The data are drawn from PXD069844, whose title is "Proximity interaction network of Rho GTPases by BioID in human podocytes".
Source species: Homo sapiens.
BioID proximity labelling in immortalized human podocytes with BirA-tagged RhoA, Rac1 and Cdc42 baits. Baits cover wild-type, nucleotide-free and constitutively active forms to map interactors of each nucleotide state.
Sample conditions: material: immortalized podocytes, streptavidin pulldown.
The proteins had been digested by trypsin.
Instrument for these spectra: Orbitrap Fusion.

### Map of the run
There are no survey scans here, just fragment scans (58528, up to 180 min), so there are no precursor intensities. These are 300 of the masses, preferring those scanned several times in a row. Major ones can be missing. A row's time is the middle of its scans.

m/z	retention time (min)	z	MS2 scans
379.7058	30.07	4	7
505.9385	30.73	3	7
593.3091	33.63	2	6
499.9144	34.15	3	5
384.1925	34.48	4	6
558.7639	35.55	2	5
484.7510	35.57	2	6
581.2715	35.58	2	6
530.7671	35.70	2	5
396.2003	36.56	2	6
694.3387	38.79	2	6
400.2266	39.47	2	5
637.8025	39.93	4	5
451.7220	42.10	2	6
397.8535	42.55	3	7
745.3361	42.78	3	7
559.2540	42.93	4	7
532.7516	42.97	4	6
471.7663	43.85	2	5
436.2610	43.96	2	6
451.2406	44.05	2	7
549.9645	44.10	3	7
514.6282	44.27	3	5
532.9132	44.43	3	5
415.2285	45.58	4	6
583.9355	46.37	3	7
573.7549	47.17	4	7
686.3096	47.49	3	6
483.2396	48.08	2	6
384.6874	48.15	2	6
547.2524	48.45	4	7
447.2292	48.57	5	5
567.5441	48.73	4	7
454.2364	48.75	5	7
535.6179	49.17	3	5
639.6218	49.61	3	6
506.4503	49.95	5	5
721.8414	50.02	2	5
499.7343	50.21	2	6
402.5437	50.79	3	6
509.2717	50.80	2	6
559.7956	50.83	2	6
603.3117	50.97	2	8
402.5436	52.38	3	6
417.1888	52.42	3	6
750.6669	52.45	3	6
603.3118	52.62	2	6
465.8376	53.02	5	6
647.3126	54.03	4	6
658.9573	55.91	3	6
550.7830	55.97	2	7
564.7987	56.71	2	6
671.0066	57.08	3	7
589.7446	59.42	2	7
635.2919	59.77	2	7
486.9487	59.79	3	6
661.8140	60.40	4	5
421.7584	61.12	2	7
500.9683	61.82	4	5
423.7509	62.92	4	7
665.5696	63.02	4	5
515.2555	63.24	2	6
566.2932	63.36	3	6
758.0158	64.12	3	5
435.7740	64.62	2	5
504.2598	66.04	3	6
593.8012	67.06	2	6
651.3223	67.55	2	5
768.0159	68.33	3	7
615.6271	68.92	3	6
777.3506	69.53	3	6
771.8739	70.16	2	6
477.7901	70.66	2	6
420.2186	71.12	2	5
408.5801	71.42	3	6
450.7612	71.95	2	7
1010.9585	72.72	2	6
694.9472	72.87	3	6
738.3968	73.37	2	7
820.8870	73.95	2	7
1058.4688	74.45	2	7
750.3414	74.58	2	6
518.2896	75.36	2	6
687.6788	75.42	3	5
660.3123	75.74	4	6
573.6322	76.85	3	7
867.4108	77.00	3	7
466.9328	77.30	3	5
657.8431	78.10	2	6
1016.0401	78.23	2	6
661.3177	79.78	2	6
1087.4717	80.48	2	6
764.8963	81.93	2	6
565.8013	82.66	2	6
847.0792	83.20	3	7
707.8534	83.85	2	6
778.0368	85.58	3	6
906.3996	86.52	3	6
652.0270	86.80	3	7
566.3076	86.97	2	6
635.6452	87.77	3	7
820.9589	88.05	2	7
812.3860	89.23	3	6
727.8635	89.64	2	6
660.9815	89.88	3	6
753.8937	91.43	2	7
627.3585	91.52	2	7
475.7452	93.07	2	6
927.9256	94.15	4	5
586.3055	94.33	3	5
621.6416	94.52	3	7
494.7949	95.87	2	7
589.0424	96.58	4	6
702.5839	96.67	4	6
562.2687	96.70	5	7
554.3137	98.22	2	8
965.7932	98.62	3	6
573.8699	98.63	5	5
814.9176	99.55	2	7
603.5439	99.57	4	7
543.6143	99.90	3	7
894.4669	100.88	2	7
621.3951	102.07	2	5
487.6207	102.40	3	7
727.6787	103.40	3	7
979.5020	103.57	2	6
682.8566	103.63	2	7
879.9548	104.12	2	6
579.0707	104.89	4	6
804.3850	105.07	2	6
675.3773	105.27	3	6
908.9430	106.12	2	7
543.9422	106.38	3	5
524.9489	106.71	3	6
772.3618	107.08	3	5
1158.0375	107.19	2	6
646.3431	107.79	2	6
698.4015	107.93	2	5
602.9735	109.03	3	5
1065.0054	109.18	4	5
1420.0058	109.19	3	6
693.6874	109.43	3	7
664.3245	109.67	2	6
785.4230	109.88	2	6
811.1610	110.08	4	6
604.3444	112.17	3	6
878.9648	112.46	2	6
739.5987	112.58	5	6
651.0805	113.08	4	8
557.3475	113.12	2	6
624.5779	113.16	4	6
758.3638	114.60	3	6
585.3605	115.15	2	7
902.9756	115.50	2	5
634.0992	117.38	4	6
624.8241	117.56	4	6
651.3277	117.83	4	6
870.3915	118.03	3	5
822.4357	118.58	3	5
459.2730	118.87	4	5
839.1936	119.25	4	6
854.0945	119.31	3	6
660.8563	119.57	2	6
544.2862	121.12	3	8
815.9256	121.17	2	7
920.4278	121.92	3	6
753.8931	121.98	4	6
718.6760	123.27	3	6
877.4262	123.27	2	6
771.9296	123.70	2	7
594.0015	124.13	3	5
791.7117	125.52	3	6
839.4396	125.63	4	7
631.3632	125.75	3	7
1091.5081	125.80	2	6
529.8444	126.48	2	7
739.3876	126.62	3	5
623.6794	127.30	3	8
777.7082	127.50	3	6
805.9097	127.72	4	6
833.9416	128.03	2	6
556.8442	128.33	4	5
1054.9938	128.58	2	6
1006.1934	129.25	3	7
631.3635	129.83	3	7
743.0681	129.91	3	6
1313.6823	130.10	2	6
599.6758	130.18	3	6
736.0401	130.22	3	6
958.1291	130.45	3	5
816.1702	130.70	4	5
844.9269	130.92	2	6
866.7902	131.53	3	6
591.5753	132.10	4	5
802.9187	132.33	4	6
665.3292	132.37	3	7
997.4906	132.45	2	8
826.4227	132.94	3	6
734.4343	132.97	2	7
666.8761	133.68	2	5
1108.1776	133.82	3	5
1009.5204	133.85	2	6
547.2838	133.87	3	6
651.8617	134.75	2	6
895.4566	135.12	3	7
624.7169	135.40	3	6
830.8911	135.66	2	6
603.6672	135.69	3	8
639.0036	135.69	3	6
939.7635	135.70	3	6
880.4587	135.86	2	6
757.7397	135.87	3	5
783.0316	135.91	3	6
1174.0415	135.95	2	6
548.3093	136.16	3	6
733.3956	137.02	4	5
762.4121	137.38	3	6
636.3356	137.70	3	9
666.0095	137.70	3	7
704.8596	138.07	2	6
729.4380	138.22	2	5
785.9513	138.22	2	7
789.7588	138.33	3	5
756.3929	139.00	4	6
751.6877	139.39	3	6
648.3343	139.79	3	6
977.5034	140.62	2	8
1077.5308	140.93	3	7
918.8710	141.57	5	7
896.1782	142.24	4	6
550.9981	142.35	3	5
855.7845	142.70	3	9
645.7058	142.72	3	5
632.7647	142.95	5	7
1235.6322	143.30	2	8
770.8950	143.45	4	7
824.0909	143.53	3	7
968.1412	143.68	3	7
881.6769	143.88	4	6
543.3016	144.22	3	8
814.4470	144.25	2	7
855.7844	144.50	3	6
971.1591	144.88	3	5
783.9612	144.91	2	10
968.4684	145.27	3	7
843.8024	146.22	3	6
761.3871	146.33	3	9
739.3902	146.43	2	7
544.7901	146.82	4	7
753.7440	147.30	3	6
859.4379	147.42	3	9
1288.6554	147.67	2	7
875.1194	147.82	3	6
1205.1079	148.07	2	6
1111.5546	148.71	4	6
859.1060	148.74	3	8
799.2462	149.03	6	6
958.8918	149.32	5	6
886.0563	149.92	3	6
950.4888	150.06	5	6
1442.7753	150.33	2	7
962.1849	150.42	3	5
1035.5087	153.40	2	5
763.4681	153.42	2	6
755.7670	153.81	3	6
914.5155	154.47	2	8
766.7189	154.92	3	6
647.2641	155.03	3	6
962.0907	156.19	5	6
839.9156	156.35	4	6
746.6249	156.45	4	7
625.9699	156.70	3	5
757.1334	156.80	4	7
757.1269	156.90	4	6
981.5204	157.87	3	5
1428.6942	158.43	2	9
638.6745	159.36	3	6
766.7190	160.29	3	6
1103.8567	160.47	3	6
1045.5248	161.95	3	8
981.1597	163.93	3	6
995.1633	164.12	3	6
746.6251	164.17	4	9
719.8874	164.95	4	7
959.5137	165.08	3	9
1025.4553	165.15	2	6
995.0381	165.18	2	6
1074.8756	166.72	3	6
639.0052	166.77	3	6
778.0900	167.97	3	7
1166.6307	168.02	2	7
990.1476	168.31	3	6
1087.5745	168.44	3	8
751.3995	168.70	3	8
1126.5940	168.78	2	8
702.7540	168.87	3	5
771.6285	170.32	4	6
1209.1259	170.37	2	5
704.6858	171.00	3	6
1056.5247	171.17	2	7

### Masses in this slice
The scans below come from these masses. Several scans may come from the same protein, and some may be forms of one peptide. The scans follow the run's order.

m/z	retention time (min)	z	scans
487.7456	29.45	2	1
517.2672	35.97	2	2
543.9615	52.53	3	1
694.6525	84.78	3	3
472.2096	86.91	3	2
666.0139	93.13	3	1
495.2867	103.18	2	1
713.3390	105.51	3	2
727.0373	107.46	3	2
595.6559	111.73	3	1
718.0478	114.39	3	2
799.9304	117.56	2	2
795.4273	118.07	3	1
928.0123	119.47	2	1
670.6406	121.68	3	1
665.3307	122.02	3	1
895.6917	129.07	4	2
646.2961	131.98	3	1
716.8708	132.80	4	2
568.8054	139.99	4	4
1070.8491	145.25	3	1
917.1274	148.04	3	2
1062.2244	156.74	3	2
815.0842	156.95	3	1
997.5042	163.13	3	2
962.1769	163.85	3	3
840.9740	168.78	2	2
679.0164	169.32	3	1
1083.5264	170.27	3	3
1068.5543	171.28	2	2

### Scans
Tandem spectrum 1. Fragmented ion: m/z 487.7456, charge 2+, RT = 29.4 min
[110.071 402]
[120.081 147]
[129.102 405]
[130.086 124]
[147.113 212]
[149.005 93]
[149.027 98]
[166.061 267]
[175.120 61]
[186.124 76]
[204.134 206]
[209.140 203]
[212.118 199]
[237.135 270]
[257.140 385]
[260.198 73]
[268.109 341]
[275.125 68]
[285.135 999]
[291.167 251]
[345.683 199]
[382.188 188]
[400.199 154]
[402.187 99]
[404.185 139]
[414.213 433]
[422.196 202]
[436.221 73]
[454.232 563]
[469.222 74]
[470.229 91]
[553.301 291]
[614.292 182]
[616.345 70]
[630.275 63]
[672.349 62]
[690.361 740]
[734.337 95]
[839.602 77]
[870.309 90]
Sequence: FHHVYSGK, probability 99%
Protein: Nucleolar RNA helicase 2 (DDX21, Q9NR30)
Marked peaks:
285.135 b2
690.361 y6
454.232 y4
414.213 y7²⁺
129.102 y1-H2O
110.071 immonium H
257.140 a2
553.301 y5
237.135 HV internal
291.167 y3
147.113 y1
204.134 y2
209.140 HV-CO internal
422.196 b3
345.683 y6²⁺
400.199 HVY internal
120.081 immonium F
404.185 b3-H2O
130.086 y1-NH3
186.124 y2-H2O
436.221 y4-H2O
275.125 HH internal
672.349 y6-H2O

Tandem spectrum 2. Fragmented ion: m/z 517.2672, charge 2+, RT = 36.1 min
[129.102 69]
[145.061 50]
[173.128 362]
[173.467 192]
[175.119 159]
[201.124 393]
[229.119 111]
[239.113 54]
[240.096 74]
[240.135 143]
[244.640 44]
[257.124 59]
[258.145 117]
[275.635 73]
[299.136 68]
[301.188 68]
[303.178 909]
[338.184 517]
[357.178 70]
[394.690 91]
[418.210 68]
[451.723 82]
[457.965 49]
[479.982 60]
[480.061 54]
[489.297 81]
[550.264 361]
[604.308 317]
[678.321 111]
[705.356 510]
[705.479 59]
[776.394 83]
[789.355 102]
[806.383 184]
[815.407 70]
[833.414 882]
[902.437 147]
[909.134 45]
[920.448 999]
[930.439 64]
Sequence: ISGATSVDQR, probability 99%
Protein: Nucleolar RNA helicase 2 (DDX21, Q9NR30)
Marked peaks:
920.448 y9
303.178 y2
833.414 y8
705.356 y6
201.124 b2
173.128 a2
604.308 y5
175.119 y1
902.437 y9-H2O
240.135 b3-H2O
258.145 b3
776.394 y7
451.723 y9-H2O²⁺
815.407 y8-H2O
418.210 y3
145.061 SG internal

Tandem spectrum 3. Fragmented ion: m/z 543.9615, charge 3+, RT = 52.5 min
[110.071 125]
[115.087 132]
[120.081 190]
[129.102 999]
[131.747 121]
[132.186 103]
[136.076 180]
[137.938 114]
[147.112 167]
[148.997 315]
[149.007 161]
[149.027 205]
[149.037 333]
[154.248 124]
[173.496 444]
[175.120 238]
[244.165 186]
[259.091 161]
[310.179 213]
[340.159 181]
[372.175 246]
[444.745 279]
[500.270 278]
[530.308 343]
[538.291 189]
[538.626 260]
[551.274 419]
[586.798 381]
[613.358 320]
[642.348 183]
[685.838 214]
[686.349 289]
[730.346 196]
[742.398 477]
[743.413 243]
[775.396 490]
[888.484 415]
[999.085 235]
Sequence: KLEELELDEQQKK, probability 90%
Protein: Dual specificity mitogen-activated protein kinase kinase 2 (MAP2K2, P36507)
Marked peaks:
129.102 y1-H2O
775.396 y6
742.398 b6
888.484 y7
613.358 b5
444.745 y7²⁺
500.270 b4
538.626 parent-NH3³⁺ 13C
372.175 LEE internal
685.838 y11-H2O²⁺
538.291 parent-NH3³⁺
147.112 y1

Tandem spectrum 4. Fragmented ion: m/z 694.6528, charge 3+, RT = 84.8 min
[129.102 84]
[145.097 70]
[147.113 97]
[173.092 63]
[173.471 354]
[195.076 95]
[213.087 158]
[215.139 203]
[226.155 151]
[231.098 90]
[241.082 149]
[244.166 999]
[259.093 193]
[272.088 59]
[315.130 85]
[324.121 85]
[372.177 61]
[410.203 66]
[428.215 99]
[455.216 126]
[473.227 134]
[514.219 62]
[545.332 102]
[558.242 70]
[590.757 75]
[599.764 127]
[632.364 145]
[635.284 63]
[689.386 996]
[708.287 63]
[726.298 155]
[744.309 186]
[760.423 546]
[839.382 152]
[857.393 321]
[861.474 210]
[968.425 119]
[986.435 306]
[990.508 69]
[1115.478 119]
Sequence: QDFESTDESEDIESLIPK, probability 25%; or QEGEAK(ac)TANQLM(ox)NDFAEK, probability 10%
Different peptides fit this precursor.
Marked peaks under the best match:
244.166 y2
226.155 y2-H2O
968.425 y17-H2O²⁺
147.113 y1
129.102 y1-H2O
708.287 b6

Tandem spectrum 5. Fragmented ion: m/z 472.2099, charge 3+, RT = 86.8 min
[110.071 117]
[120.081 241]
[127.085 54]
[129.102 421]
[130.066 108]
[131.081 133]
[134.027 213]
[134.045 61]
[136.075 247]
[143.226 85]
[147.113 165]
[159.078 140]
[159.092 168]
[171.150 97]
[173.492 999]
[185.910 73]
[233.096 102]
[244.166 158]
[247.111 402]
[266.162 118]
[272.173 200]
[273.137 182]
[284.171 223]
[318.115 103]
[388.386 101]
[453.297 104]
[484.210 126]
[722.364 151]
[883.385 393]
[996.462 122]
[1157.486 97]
Sequence: TGVC(cm)IC(cm)FYQHK, probability 99%
Protein: Nucleolar RNA helicase 2 (DDX21, Q9NR30)
Marked peaks:
129.102 y1-H2O
883.385 y6
136.075 immonium Y
120.081 immonium F
284.171 y2
147.113 y1
722.364 y5
159.078 b2
131.081 a2
996.462 y7
266.162 y2-H2O
110.071 immonium H
318.115 GVC(cm) internal
1157.486 y8

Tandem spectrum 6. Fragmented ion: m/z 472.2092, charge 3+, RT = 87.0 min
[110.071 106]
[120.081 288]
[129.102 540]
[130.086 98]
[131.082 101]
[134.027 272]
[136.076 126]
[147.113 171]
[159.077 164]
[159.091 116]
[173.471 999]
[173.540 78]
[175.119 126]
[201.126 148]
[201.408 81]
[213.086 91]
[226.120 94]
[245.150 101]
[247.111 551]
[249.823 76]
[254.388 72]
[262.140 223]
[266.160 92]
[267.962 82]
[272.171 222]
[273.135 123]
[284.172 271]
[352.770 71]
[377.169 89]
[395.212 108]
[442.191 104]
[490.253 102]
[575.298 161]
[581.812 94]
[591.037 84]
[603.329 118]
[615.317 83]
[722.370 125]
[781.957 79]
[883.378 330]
Same precursor as scan 5 and at about the same time. Shared peaks include scan 5's b2, y1, y2, y5 and y6.
Sequence: TGVC(cm)IC(cm)FYQHK, probability 99%
Protein: Nucleolar RNA helicase 2 (DDX21, Q9NR30)
Marked peaks:
129.102 y1-H2O
883.378 y6
120.081 immonium F
284.172 y2
147.113 y1
159.077 b2
575.298 y4
136.076 immonium Y
722.370 y5
110.071 immonium H
442.191 y6²⁺
131.082 a2
130.086 y1-NH3
266.160 y2-H2O

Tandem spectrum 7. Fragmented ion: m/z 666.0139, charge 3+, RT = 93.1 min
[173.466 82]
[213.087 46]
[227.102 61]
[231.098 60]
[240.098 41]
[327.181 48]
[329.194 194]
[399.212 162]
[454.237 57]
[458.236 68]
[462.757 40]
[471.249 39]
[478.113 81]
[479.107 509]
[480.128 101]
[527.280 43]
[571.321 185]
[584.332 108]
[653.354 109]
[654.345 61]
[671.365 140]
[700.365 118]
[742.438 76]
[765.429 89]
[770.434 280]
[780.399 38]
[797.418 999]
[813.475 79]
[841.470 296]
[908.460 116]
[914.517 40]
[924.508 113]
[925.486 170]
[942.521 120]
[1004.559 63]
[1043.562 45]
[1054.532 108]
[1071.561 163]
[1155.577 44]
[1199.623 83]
Sequence: RWQLSVATEQPELEGPR, probability 99%
Protein: Nucleolar RNA helicase 2 (DDX21, Q9NR30)
Marked peaks:
797.418 y7
841.470 b7
770.434 b6
329.194 y3
571.321 y5
1071.561 b9
399.212 y7²⁺
671.365 b5
942.521 b8
700.365 y6
924.508 b8-H2O
653.354 b5-H2O
584.332 b4
1199.623 b10
813.475 a7
742.438 a6
458.236 y4
227.102 PE internal
654.345 b5-NH3
231.098 TE internal
454.237 y8-H2O²⁺
327.181 b5-H2O²⁺
213.087 TE-H2O internal
1043.562 a9
1155.577 y10
527.280 b9-H2O²⁺
462.757 b8-H2O²⁺
471.249 b3
780.399 y7-NH3

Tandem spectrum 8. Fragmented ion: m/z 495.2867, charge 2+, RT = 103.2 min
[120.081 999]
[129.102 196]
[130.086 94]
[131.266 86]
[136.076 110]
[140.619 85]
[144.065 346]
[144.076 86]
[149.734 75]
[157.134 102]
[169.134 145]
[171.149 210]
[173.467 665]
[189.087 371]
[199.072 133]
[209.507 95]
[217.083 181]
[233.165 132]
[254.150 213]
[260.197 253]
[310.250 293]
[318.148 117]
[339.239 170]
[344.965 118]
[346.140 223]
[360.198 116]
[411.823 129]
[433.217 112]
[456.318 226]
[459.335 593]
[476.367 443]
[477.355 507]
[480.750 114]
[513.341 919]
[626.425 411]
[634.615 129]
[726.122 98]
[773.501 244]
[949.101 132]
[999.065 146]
Sequence: DTFLGPVLK, probability 99%
Protein: Nucleolar complex protein 2 homolog (NOC2L, Q9Y3T9)
Marked peaks:
120.081 immonium F
513.341 y5
626.425 y6
189.087 a2
260.197 y2
773.501 y7
456.318 y4
346.140 b3-H2O
254.150 GPV internal
129.102 y1-H2O
217.083 b2
199.072 b2-H2O
130.086 y1-NH3

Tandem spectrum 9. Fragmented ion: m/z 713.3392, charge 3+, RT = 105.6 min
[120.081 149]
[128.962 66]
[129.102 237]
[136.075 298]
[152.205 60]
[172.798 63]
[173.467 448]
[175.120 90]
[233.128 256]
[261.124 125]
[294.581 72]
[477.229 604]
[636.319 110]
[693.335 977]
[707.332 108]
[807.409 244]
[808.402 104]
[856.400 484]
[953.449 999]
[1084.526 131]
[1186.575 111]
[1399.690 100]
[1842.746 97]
Sequence: KLSVAC(cm)FYGGTPYGGQFER, probability 90%
Protein: Nucleolar RNA helicase 2 (DDX21, Q9NR30)
Marked peaks:
953.449 y8
693.335 y6
477.229 y8²⁺
856.400 y7
136.075 immonium Y
233.128 PY-CO internal
807.409 b7
120.081 immonium F
1084.526 b10
261.124 PY internal
636.319 y5
707.332 parent-H2O³⁺
175.120 y1

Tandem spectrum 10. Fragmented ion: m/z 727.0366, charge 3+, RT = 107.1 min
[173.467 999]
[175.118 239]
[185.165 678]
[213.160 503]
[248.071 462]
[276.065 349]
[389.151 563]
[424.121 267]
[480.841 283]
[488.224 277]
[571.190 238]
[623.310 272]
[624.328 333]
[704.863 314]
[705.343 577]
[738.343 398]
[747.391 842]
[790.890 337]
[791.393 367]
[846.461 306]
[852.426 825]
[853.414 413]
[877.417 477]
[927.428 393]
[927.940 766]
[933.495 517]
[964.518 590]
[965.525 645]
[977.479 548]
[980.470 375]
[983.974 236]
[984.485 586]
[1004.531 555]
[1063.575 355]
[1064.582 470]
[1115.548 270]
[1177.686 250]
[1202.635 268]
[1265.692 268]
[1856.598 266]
Sequence: GKLGVC(cm)FDVPTASVTEIQEK, probability 90%
Protein: Nucleolar RNA helicase 2 (DDX21, Q9NR30)
Marked peaks:
747.391 y6
1004.531 y9
977.479 b9
933.495 y8
846.461 y7
1202.635 y11

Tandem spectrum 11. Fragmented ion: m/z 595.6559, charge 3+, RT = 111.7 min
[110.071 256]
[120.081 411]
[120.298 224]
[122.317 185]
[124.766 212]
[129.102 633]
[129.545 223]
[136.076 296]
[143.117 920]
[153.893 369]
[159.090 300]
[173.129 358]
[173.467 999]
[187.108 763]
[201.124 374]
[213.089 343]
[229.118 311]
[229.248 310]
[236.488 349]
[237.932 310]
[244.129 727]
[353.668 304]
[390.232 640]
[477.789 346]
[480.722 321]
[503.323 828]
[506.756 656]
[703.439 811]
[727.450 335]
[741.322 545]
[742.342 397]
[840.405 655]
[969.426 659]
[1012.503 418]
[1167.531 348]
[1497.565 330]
Sequence: DFNHINVELSLLGK(cm)K, probability 35%
Protein: Large ribosomal subunit protein uL6 (RPL9, P32969), if the peptide is right
Marked peaks:
503.323 y4
703.439 y6
187.108 y3-NH3²⁺
969.426 b8
840.405 b7
390.232 y3
129.102 y1-H2O
741.322 b6
120.081 immonium F
110.071 immonium H

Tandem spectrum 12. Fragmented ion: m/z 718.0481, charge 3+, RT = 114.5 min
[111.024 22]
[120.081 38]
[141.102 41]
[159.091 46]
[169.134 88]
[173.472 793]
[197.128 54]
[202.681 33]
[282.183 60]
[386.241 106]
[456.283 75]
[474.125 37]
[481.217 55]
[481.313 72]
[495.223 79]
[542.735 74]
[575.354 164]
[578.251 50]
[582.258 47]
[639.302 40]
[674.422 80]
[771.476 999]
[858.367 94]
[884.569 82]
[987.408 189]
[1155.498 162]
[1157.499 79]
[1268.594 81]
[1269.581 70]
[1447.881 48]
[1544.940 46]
Sequence: VEHESFEEPALIPVTLSVR, probability 99%
Protein: Nectin-2 (NECTIN2, Q92692)
Marked peaks:
771.476 y7
987.408 b8
575.354 y5
1155.498 b10
386.241 y7²⁺
858.367 b7
169.134 PV-CO internal
884.569 y8
1268.594 b11
674.422 y6
495.223 b4
542.735 b9²⁺
282.183 PAL internal
197.128 PV internal
578.251 b10²⁺
582.258 b5
120.081 immonium F

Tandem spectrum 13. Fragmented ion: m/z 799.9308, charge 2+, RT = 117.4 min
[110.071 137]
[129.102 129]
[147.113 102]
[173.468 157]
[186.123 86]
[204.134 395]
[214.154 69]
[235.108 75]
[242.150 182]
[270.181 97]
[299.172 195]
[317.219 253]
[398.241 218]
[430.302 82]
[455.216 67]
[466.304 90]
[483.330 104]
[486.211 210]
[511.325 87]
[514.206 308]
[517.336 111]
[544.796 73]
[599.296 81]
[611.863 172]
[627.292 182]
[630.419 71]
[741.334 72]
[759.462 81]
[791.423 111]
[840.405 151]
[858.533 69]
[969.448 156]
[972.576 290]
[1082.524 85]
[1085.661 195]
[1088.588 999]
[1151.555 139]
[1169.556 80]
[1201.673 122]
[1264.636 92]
Sequence: DFNHINVELSLLGK, probability 99%
Protein: Large ribosomal subunit protein uL6 (RPL9, P32969)
Marked peaks:
204.134 y2
514.206 b4
972.576 y9
317.219 y3
486.211 a4
1085.661 y10
627.292 b5
611.863 y11²⁺
969.448 b8
840.405 b7
1151.555 b10-H2O
110.071 immonium H
129.102 y1-H2O
517.336 y5
791.423 parent-NH3²⁺
147.113 y1
1264.636 b11-H2O
186.123 y2-H2O
1082.524 b9
430.302 y4
759.462 y7
599.296 a5
1169.556 b10
235.108 a2
741.334 b6
630.419 y6
858.533 y8

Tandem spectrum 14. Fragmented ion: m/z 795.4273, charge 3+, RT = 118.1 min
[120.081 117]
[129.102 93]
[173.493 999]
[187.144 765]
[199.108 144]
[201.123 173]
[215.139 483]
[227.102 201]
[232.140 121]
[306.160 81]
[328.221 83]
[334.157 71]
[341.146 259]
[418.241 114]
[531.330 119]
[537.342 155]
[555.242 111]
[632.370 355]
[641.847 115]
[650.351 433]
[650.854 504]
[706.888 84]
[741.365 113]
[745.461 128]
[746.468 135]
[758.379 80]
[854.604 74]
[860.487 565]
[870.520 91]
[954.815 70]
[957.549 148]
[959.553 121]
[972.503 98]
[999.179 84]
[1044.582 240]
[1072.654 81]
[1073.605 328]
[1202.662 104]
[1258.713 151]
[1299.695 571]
Sequence: TILSNQTVDIPENVDITLK(cm)GR, probability 75%
Protein: Large ribosomal subunit protein uL6 (RPL9, P32969), if the peptide is right
Marked peaks:
187.144 a2
1299.695 y11
860.487 y7
650.854 y11²⁺ 13C
215.139 b2
650.351 y11²⁺
632.370 y5
1073.605 y9
341.146 PEN internal
227.102 PE internal
201.123 LS internal
199.108 PE-CO internal
745.461 y6
959.553 y8
232.140 y2
531.330 y4
641.847 y11-NH3²⁺
418.241 y3
741.365 b7-NH3
555.242 PENVD internal
972.503 b9
706.888 y12²⁺
328.221 b3

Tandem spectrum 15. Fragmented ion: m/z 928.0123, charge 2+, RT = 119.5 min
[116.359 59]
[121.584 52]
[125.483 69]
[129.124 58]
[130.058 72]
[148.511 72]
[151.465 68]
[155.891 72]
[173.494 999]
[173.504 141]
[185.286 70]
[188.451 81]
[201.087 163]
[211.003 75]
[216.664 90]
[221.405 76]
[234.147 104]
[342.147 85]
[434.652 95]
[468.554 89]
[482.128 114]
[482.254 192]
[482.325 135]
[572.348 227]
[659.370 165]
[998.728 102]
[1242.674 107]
Sequence: AELSVLEQLNVSPQISK, probability 90%
Protein: tRNA (guanine(37)-N(1))-methyltransferase (TRMT5, Q32P41)
Marked peaks:
572.348 y5
482.254 b5-H2O
659.370 y6
201.087 b2
1242.674 y11
234.147 y2

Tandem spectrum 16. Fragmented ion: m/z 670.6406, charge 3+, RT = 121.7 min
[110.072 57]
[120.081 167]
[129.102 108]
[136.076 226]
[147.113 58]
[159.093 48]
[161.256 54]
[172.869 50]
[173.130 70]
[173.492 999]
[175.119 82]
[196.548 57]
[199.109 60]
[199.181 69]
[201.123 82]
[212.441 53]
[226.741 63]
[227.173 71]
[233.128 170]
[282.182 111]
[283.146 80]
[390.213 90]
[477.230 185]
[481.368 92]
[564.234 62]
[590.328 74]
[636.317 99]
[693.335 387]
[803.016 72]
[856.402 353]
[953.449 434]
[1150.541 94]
Compared with scan 9, the neutral mass is about 128.10 Da lighter. Shared peaks include scan 9's y1, y5, y6, y7, y8 and y8²⁺.
Sequence: LSVAC(cm)FYGGTPYGGQFER, probability 90%
Protein: Nucleolar RNA helicase 2 (DDX21, Q9NR30)
Marked peaks:
953.449 y8
693.335 y6
856.402 y7
136.076 immonium Y
477.230 y8²⁺
120.081 immonium F
282.182 b3-H2O
636.317 y5
1150.541 y11-H2O
175.119 y1
201.123 b2
173.130 a2
199.109 TP internal

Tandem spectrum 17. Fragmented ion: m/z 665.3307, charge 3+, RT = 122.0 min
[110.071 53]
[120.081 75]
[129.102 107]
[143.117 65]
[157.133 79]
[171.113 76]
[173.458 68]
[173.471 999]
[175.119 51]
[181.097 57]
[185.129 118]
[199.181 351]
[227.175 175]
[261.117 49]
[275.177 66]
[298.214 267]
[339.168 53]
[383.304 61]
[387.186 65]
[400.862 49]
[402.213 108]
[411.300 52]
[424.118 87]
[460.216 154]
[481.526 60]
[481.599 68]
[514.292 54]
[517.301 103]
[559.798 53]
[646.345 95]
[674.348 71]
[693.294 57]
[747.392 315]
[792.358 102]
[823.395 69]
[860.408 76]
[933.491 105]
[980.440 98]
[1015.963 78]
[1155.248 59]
Relative to scan 10, the neutral mass is about 185.12 Da lighter. The peaks in common include that scan's y6 and y8. Moved by the same mass: that scan's b9 to 792.358 (b7 here).
Sequence: LGVC(cm)FDVPTASVTEIQEK, probability 90%
Protein: Nucleolar RNA helicase 2 (DDX21, Q9NR30)
Marked peaks:
747.392 y6
129.102 y1-H2O
933.491 y8
517.301 y4
792.358 b7
646.345 y5
424.118 C(cm)FD internal
171.113 b2
120.081 immonium F
387.186 y3-NH3
143.117 a2
693.294 b6

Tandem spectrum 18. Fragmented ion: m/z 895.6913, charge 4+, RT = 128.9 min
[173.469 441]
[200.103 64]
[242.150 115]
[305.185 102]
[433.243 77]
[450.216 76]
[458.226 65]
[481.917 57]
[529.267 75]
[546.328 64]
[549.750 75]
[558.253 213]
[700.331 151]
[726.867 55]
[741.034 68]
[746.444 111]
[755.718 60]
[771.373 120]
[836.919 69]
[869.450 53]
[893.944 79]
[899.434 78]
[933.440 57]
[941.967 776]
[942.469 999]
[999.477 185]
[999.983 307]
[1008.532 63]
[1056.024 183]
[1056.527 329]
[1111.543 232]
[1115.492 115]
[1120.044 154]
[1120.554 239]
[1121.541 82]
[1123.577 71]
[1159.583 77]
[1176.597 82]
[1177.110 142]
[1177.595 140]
Sequence: NQKDDVAQTDLLQIDPNFGSKEDFDSLLQSAK, probability 99%
Protein: Amino acid transporter heavy chain SLC3A2 (SLC3A2, P08195)
Marked peaks:
942.469 y17²⁺ 13C
941.967 y17²⁺
1056.527 y19²⁺ 13C
999.983 y18²⁺ 13C
1120.554 y20²⁺ 13C
1111.543 y20-NH3²⁺
558.253 b10²⁺
999.477 y18²⁺
1056.024 y19²⁺
1120.044 y20²⁺
700.331 b6
771.373 b7
1115.492 b10
242.150 LQ internal
746.444 y7
305.185 y3
1176.597 y21²⁺
1121.541 b30³⁺
899.434 b8
433.243 y4
450.216 b8²⁺
549.750 b10-NH3²⁺
1123.577 y10
458.226 KDDV internal
200.103 AQ internal
546.328 y5
1008.532 y9
933.440 y17-NH3²⁺
726.867 b13-NH3²⁺

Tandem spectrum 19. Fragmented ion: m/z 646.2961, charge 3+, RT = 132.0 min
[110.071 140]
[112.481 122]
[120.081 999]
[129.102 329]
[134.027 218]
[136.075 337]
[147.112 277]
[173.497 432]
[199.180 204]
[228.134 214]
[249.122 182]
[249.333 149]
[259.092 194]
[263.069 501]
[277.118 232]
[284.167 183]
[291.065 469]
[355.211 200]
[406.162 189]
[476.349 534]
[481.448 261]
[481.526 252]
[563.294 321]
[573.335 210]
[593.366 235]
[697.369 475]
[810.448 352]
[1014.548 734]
Sequence: C(cm)EFEEVQGFLDQVAHK, probability 90%
Protein: Large ribosomal subunit protein uL16m (MRPL16, Q9NX20)
Marked peaks:
120.081 immonium F
1014.548 y9
263.069 a2
697.369 y6
291.065 b2
810.448 y7
129.102 y1-H2O
563.294 y10-NH3²⁺
147.112 y1
277.118 EF internal
134.027 a1
228.134 VQ internal
355.211 y3
259.092 EE internal
406.162 EFE internal
284.167 y2
249.122 EF-CO internal
110.071 immonium H

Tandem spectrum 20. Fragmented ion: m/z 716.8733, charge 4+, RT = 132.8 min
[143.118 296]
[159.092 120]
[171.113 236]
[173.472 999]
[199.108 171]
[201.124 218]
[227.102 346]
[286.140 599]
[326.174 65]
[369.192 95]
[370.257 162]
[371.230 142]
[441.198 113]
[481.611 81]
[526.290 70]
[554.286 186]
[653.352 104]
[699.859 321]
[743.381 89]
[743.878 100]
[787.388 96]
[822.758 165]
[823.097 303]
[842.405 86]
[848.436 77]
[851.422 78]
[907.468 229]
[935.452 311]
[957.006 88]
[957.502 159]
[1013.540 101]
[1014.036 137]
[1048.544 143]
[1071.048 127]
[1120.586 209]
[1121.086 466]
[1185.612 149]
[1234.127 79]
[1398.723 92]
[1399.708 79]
Sequence: GLDIPEVDLVIQSSPPK(cm)DVESYIHR, probability 35%
Protein: Nucleolar RNA helicase 2 (DDX21, Q9NR30), if the peptide is right
Marked peaks:
286.140 b3
1121.086 y19²⁺ 13C
699.859 y11²⁺
823.097 y21³⁺ 13C
143.118 a2
171.113 b2
907.468 y15²⁺
1120.586 y19²⁺
554.286 PEVDL internal
822.758 y21³⁺
957.502 y16²⁺ 13C
1014.036 y17²⁺ 13C
1071.048 y18²⁺
441.198 PEVD internal
653.352 PEVDLV internal
1013.540 y17²⁺
743.878 y12²⁺ 13C
787.388 y6-NH3
1398.723 y11
743.381 y12²⁺
957.006 y16²⁺
842.405 y14-NH3²⁺
326.174 DIP internal

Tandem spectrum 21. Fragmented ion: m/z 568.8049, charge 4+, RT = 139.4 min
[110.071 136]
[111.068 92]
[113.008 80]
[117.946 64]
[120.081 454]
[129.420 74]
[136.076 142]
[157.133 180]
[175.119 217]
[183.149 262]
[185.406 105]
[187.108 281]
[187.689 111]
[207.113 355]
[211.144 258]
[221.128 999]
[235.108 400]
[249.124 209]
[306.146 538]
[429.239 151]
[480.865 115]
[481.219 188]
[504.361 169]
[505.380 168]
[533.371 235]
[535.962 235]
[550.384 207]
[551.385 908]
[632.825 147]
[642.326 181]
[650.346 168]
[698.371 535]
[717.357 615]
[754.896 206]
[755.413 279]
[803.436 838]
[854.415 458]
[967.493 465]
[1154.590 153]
Sequence: TFSFAIPLIEK(cm)LHGELQDR, probability 35%
Protein: Nucleolar RNA helicase 2 (DDX21, Q9NR30), if the peptide is right
Marked peaks:
221.128 a2
803.436 y13²⁺
717.357 y6
306.146 SFA internal
698.371 y11²⁺
967.493 y8
854.415 y7
120.081 immonium F
235.108 FS internal
207.113 FS-CO internal
183.149 IP-CO internal
211.144 IP internal
535.962 y13³⁺
175.119 y1
249.124 b2
754.896 y12²⁺
642.326 y5-H2O
429.239 IEK(cm) internal
632.825 y10-H2O²⁺
110.071 immonium H

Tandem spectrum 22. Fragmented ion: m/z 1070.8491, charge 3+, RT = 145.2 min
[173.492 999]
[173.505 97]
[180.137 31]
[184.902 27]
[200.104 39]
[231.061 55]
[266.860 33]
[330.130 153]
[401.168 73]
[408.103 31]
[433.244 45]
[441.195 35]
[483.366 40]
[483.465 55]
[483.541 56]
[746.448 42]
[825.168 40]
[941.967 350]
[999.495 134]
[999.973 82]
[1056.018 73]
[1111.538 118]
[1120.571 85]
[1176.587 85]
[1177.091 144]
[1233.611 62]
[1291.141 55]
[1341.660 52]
Relative to scan 18, this peptide measures about 369.21 Da lighter. Recurring here: scan 18's y4, y7, y17²⁺, y18²⁺ and y19²⁺.
Sequence: DDVAQTDLLQ(deam)IDPNFGSKEDFDSLLQSAK, probability 85%
Protein: Amino acid transporter heavy chain SLC3A2 (SLC3A2, P08195)
Marked peaks:
941.967 y17²⁺
330.130 b3
1177.091 y21²⁺
999.495 y18²⁺
1111.538 y20-H2O²⁺
401.168 b4
1056.018 y19²⁺
1233.611 y22²⁺
231.061 b2
1291.141 y23²⁺
1341.660 y24²⁺
433.244 y4
746.448 y7
200.104 AQ internal

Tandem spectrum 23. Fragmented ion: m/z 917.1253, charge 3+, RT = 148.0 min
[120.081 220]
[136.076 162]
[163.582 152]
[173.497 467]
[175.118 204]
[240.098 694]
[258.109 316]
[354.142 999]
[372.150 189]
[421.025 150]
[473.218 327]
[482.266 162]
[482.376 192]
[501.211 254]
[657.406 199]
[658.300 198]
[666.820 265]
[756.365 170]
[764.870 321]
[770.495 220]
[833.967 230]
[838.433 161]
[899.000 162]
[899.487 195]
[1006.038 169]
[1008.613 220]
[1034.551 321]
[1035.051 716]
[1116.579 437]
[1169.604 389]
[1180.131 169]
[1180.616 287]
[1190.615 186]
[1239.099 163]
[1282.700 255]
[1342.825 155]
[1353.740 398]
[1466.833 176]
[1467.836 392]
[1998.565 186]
Sequence: EQNFYGSQESIIALC(cm)THLQQLIR, probability 99%
Protein: Damage-control phosphatase ARMT1 (ARMT1, Q9H993)
Marked peaks:
354.142 b3-H2O
1035.051 y18²⁺ 13C
240.098 b2-H2O
1353.740 y11
1169.604 y9
1034.551 y18²⁺
258.109 b2
1180.616 y20-H2O²⁺
1282.700 y10
501.211 b4-H2O
833.967 y14²⁺
120.081 immonium F
1008.613 y8
770.495 y6
175.118 y1
657.406 y5
372.150 b3
1466.833 y12
1006.038 y17²⁺
136.076 immonium Y

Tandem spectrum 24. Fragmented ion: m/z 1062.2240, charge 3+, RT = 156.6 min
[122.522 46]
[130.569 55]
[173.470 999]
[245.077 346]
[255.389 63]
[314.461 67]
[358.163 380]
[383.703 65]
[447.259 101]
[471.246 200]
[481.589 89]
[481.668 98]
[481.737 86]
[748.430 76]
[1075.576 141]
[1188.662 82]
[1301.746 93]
Sequence: DELILEGNDIELVSNSAALIQQATTVK(cm)NK, probability 35%
Protein: Large ribosomal subunit protein uL6 (RPL9, P32969), if the peptide is right
Marked peaks:
358.163 b3
245.077 b2
471.246 b4
1075.576 y9
447.259 y3
1301.746 y11
1188.662 y10

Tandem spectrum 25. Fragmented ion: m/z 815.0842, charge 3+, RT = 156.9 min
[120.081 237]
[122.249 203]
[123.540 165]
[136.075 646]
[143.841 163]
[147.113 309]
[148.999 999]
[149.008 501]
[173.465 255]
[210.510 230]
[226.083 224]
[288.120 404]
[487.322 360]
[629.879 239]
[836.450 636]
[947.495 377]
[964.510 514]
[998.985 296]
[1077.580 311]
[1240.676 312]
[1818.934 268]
Sequence: ADTFLGIENLEYLQADYNLIK, probability 90%
Protein: SLIT and NTRK-like protein 4 (SLITRK4, Q8IW52)
Marked peaks:
136.075 immonium Y
836.450 y7
964.510 y8
288.120 b3
947.495 y8-NH3
487.322 y4
1077.580 y9
147.113 y1
120.081 immonium F

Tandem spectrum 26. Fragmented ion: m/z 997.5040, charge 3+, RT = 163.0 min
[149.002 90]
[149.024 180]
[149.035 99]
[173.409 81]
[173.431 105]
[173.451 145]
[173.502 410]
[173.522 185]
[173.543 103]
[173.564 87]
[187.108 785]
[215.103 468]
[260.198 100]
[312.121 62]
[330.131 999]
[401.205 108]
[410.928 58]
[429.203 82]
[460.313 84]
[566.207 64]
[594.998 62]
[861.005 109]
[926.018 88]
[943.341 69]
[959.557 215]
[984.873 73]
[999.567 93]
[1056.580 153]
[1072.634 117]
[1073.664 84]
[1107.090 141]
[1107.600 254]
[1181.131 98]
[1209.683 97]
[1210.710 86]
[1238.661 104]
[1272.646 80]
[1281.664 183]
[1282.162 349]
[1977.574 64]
Sequence: DVDVSDFTDFEGLDLLHLGSNQITVIK, probability 90%
Protein: SLIT and NTRK-like protein 4 (SLITRK4, Q8IW52)
Marked peaks:
330.131 b3
187.108 a2
215.103 b2
1282.162 y23²⁺ 13C
1107.600 y20²⁺ 13C
959.557 y9
1281.664 y23²⁺
1056.580 y19²⁺
1107.090 y20²⁺
1072.634 y10
861.005 y16²⁺
401.205 a4
260.198 y2
1209.683 y11
460.313 y4
429.203 b4
1272.646 y23-H2O²⁺
312.121 b3-H2O

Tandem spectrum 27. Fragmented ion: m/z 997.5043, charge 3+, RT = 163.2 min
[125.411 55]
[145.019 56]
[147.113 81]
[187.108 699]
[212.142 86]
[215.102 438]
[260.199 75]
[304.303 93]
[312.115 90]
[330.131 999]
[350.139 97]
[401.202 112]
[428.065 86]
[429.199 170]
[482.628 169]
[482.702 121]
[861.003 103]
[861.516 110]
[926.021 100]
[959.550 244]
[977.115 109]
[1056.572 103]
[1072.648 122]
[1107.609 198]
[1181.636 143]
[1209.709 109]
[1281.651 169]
The same precursor as scan 26 and at about the same time. Recurring here: that scan's b4, y2, y9, y10, y11, y16²⁺, y19²⁺ and y23²⁺.
Sequence: DVDVSDFTDFEGLDLLHLGSNQITVIK, probability 90%
Protein: SLIT and NTRK-like protein 4 (SLITRK4, Q8IW52)
Marked peaks:
330.131 b3
187.108 a2
215.102 b2
959.550 y9
429.199 b4
1281.651 y23²⁺
1072.648 y10
401.202 a4
1209.709 y11
1056.572 y19²⁺
861.003 y16²⁺
312.115 b3-H2O
147.113 y1
260.199 y2

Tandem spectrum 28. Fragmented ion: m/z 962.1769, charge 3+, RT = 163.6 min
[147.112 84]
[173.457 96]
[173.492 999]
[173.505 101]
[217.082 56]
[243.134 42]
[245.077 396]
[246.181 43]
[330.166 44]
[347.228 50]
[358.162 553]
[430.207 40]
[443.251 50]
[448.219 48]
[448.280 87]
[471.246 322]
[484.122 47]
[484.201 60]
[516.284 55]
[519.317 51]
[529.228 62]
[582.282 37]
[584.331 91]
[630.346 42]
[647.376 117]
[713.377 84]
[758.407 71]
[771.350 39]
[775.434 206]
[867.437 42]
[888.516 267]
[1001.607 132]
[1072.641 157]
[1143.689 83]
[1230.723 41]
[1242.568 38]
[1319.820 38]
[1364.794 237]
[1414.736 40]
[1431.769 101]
Sequence: DELILEGNDIELVSNSAALIQQATTVK, probability 99%
Protein: Large ribosomal subunit protein uL6 (RPL9, P32969)
Marked peaks:
358.162 b3
245.077 b2
471.246 b4
888.516 y8
775.434 y7
1072.641 y10
1001.607 y9
647.376 y6
1431.769 y14
584.331 b5
448.280 y4
713.377 b6
147.112 y1
1143.689 y11
758.407 y7-NH3
217.082 a2
519.317 y5
443.251 a4
347.228 y3
330.166 a3
246.181 y2
243.134 EL internal
630.346 y6-NH3
1230.723 y12
1414.736 y14-NH3

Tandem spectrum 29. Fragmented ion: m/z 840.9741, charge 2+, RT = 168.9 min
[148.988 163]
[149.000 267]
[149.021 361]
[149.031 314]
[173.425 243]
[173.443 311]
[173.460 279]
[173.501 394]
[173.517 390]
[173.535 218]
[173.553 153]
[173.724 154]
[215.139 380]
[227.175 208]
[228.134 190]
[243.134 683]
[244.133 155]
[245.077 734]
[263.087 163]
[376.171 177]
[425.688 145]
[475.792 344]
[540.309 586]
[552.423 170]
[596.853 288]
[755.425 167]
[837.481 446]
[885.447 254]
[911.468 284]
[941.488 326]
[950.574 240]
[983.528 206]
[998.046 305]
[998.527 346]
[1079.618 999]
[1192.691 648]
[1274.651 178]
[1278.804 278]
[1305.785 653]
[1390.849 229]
Sequence: VRLPLEELELLLED, probability 90%
Protein: Nuclear exosome regulator NRDE2 (NRDE2, Q9H7Z3)
Marked peaks:
1079.618 b9
245.077 y2-H2O
243.134 LE internal
1305.785 b11
1192.691 b10
540.309 b9²⁺
837.481 b7
215.139 LE-CO internal
475.792 b8²⁺
596.853 b10²⁺
950.574 b8
227.175 LL internal
376.171 y3
263.087 y2

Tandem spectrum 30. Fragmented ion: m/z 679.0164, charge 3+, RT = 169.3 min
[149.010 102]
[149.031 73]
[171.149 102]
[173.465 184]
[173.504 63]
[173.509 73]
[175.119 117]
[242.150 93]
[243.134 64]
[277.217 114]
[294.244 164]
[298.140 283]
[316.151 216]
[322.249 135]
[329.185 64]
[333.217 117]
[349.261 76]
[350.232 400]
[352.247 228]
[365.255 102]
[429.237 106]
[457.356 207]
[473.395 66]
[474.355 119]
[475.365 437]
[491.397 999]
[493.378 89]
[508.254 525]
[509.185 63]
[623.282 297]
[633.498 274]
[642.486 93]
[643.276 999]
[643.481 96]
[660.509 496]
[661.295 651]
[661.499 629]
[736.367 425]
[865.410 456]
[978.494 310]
Sequence: DSLIQSLATQLELDGFER, probability 90%
Protein: DNA repair protein RAD50 (RAD50, Q92878)
Marked peaks:
508.254 y4
865.410 y7
736.367 y6
978.494 y8
623.282 y5
298.140 b3-H2O
316.151 b3
175.119 y1
429.237 b4
329.185 IQS internal

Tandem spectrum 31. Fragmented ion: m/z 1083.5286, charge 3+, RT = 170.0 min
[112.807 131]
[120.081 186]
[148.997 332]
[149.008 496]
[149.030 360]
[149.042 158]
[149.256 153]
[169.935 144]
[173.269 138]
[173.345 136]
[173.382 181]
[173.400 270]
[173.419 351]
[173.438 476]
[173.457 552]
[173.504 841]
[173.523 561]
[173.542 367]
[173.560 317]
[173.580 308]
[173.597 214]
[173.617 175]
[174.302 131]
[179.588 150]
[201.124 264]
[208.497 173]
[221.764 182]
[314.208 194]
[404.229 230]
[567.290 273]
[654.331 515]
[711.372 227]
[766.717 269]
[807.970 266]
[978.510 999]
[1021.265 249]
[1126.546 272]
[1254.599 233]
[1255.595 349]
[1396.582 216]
Sequence: SLINSNVGFVTM(ox)ILQC(cm)SIEM(ox)PNISYAWK, probability 90%
Protein: Nucleolar RNA helicase 2 (DDX21, Q9NR30)
Marked peaks:
978.510 y8
654.331 y5
1255.595 y10 13C
567.290 y4
201.124 b2
1254.599 y10
404.229 y3
711.372 b7-NH3
314.208 b3
120.081 immonium F

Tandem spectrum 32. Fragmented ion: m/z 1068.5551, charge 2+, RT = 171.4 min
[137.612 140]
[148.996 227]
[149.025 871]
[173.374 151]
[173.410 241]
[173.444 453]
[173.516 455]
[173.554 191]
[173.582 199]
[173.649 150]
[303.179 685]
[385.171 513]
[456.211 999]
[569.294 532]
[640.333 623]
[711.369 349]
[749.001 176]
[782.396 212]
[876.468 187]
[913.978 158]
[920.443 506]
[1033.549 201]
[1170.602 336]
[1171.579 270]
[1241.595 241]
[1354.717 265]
Sequence: (fo)-GAVEALAAALAHISGATSVDQR, probability 40%
Protein: Nucleolar RNA helicase 2 (DDX21, Q9NR30), if the peptide is right
Marked peaks:
456.211 b5
303.179 y2
640.333 b7
569.294 b6
385.171 b4
920.443 y9
711.369 b8
1170.602 y11
1354.717 y13
782.396 b9
876.468 y18²⁺

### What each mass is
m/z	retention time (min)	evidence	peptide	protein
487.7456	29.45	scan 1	FHHVYSGK	DDX21
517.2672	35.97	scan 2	ISGATSVDQR	DDX21
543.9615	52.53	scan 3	KLEELELDEQQKK	MAP2K2
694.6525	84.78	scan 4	QDFESTDESEDIESLIPK (only a guess)	-
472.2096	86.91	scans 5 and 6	TGVC(cm)IC(cm)FYQHK	DDX21
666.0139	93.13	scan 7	RWQLSVATEQPELEGPR	DDX21
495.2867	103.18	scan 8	DTFLGPVLK	NOC2L
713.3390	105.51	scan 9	KLSVAC(cm)FYGGTPYGGQFER	DDX21
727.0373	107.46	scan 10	GKLGVC(cm)FDVPTASVTEIQEK	DDX21
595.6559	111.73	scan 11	DFNHINVELSLLGK(cm)K (only a guess)	RPL9, if the peptide is right
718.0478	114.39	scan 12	VEHESFEEPALIPVTLSVR	NECTIN2
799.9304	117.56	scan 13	DFNHINVELSLLGK	RPL9
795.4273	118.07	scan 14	TILSNQTVDIPENVDITLK(cm)GR (uncertain)	RPL9, if the peptide is right
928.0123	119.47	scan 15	AELSVLEQLNVSPQISK	TRMT5
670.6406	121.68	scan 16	LSVAC(cm)FYGGTPYGGQFER	DDX21
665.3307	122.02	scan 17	LGVC(cm)FDVPTASVTEIQEK	DDX21
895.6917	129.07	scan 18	NQKDDVAQTDLLQIDPNFGSKEDFDSLLQSAK	SLC3A2
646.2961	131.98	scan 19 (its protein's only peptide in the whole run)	C(cm)EFEEVQGFLDQVAHK	MRPL16 (rests on one peptide)
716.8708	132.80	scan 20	GLDIPEVDLVIQSSPPK(cm)DVESYIHR (only a guess)	DDX21, if the peptide is right
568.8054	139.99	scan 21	TFSFAIPLIEK(cm)LHGELQDR (only a guess)	DDX21, if the peptide is right
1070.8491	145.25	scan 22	DDVAQTDLLQ(deam)IDPNFGSKEDFDSLLQSAK	SLC3A2
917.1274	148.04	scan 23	EQNFYGSQESIIALC(cm)THLQQLIR	ARMT1
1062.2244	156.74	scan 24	DELILEGNDIELVSNSAALIQQATTVK(cm)NK (only a guess)	RPL9, if the peptide is right
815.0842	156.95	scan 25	ADTFLGIENLEYLQADYNLIK	SLITRK4
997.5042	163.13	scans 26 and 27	DVDVSDFTDFEGLDLLHLGSNQITVIK	SLITRK4
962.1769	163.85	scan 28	DELILEGNDIELVSNSAALIQQATTVK	RPL9
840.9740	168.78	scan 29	VRLPLEELELLLED	NRDE2
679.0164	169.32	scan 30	DSLIQSLATQLELDGFER	RAD50
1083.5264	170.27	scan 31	SLINSNVGFVTM(ox)ILQC(cm)SIEM(ox)PNISYAWK	DDX21
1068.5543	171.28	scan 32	(fo)-GAVEALAAALAHISGATSVDQR (only a guess)	DDX21, if the peptide is right

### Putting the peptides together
- Scans 1, 2, 5, 6, 7, 9, 10, 16, 17 and 31: 9 peptides of Nucleolar RNA helicase 2 (DDX21, Q9NR30). These scans cover residues 217-224, 286-304, 534-544, 618-655, 677-696 and 702-718 of its 783 residues. Scans 20, 21 and 32 may belong here too.
- Scans 13 and 28: 2 peptides of Large ribosomal subunit protein uL6 (RPL9, P32969). These scans cover residues 37-50 and 142-168 of its 192 residues. Scans 11, 14 and 24 may belong here too.
- Scans 18 and 22: 2 peptides of Amino acid transporter heavy chain SLC3A2 (SLC3A2, P08195). These scans cover residues 267-298 of its 630 residues.
- Scans 25, 26 and 27: 2 peptides of SLIT and NTRK-like protein 4 (SLITRK4, Q8IW52). These scans cover residues 124-144 and 391-417 of its 837 residues.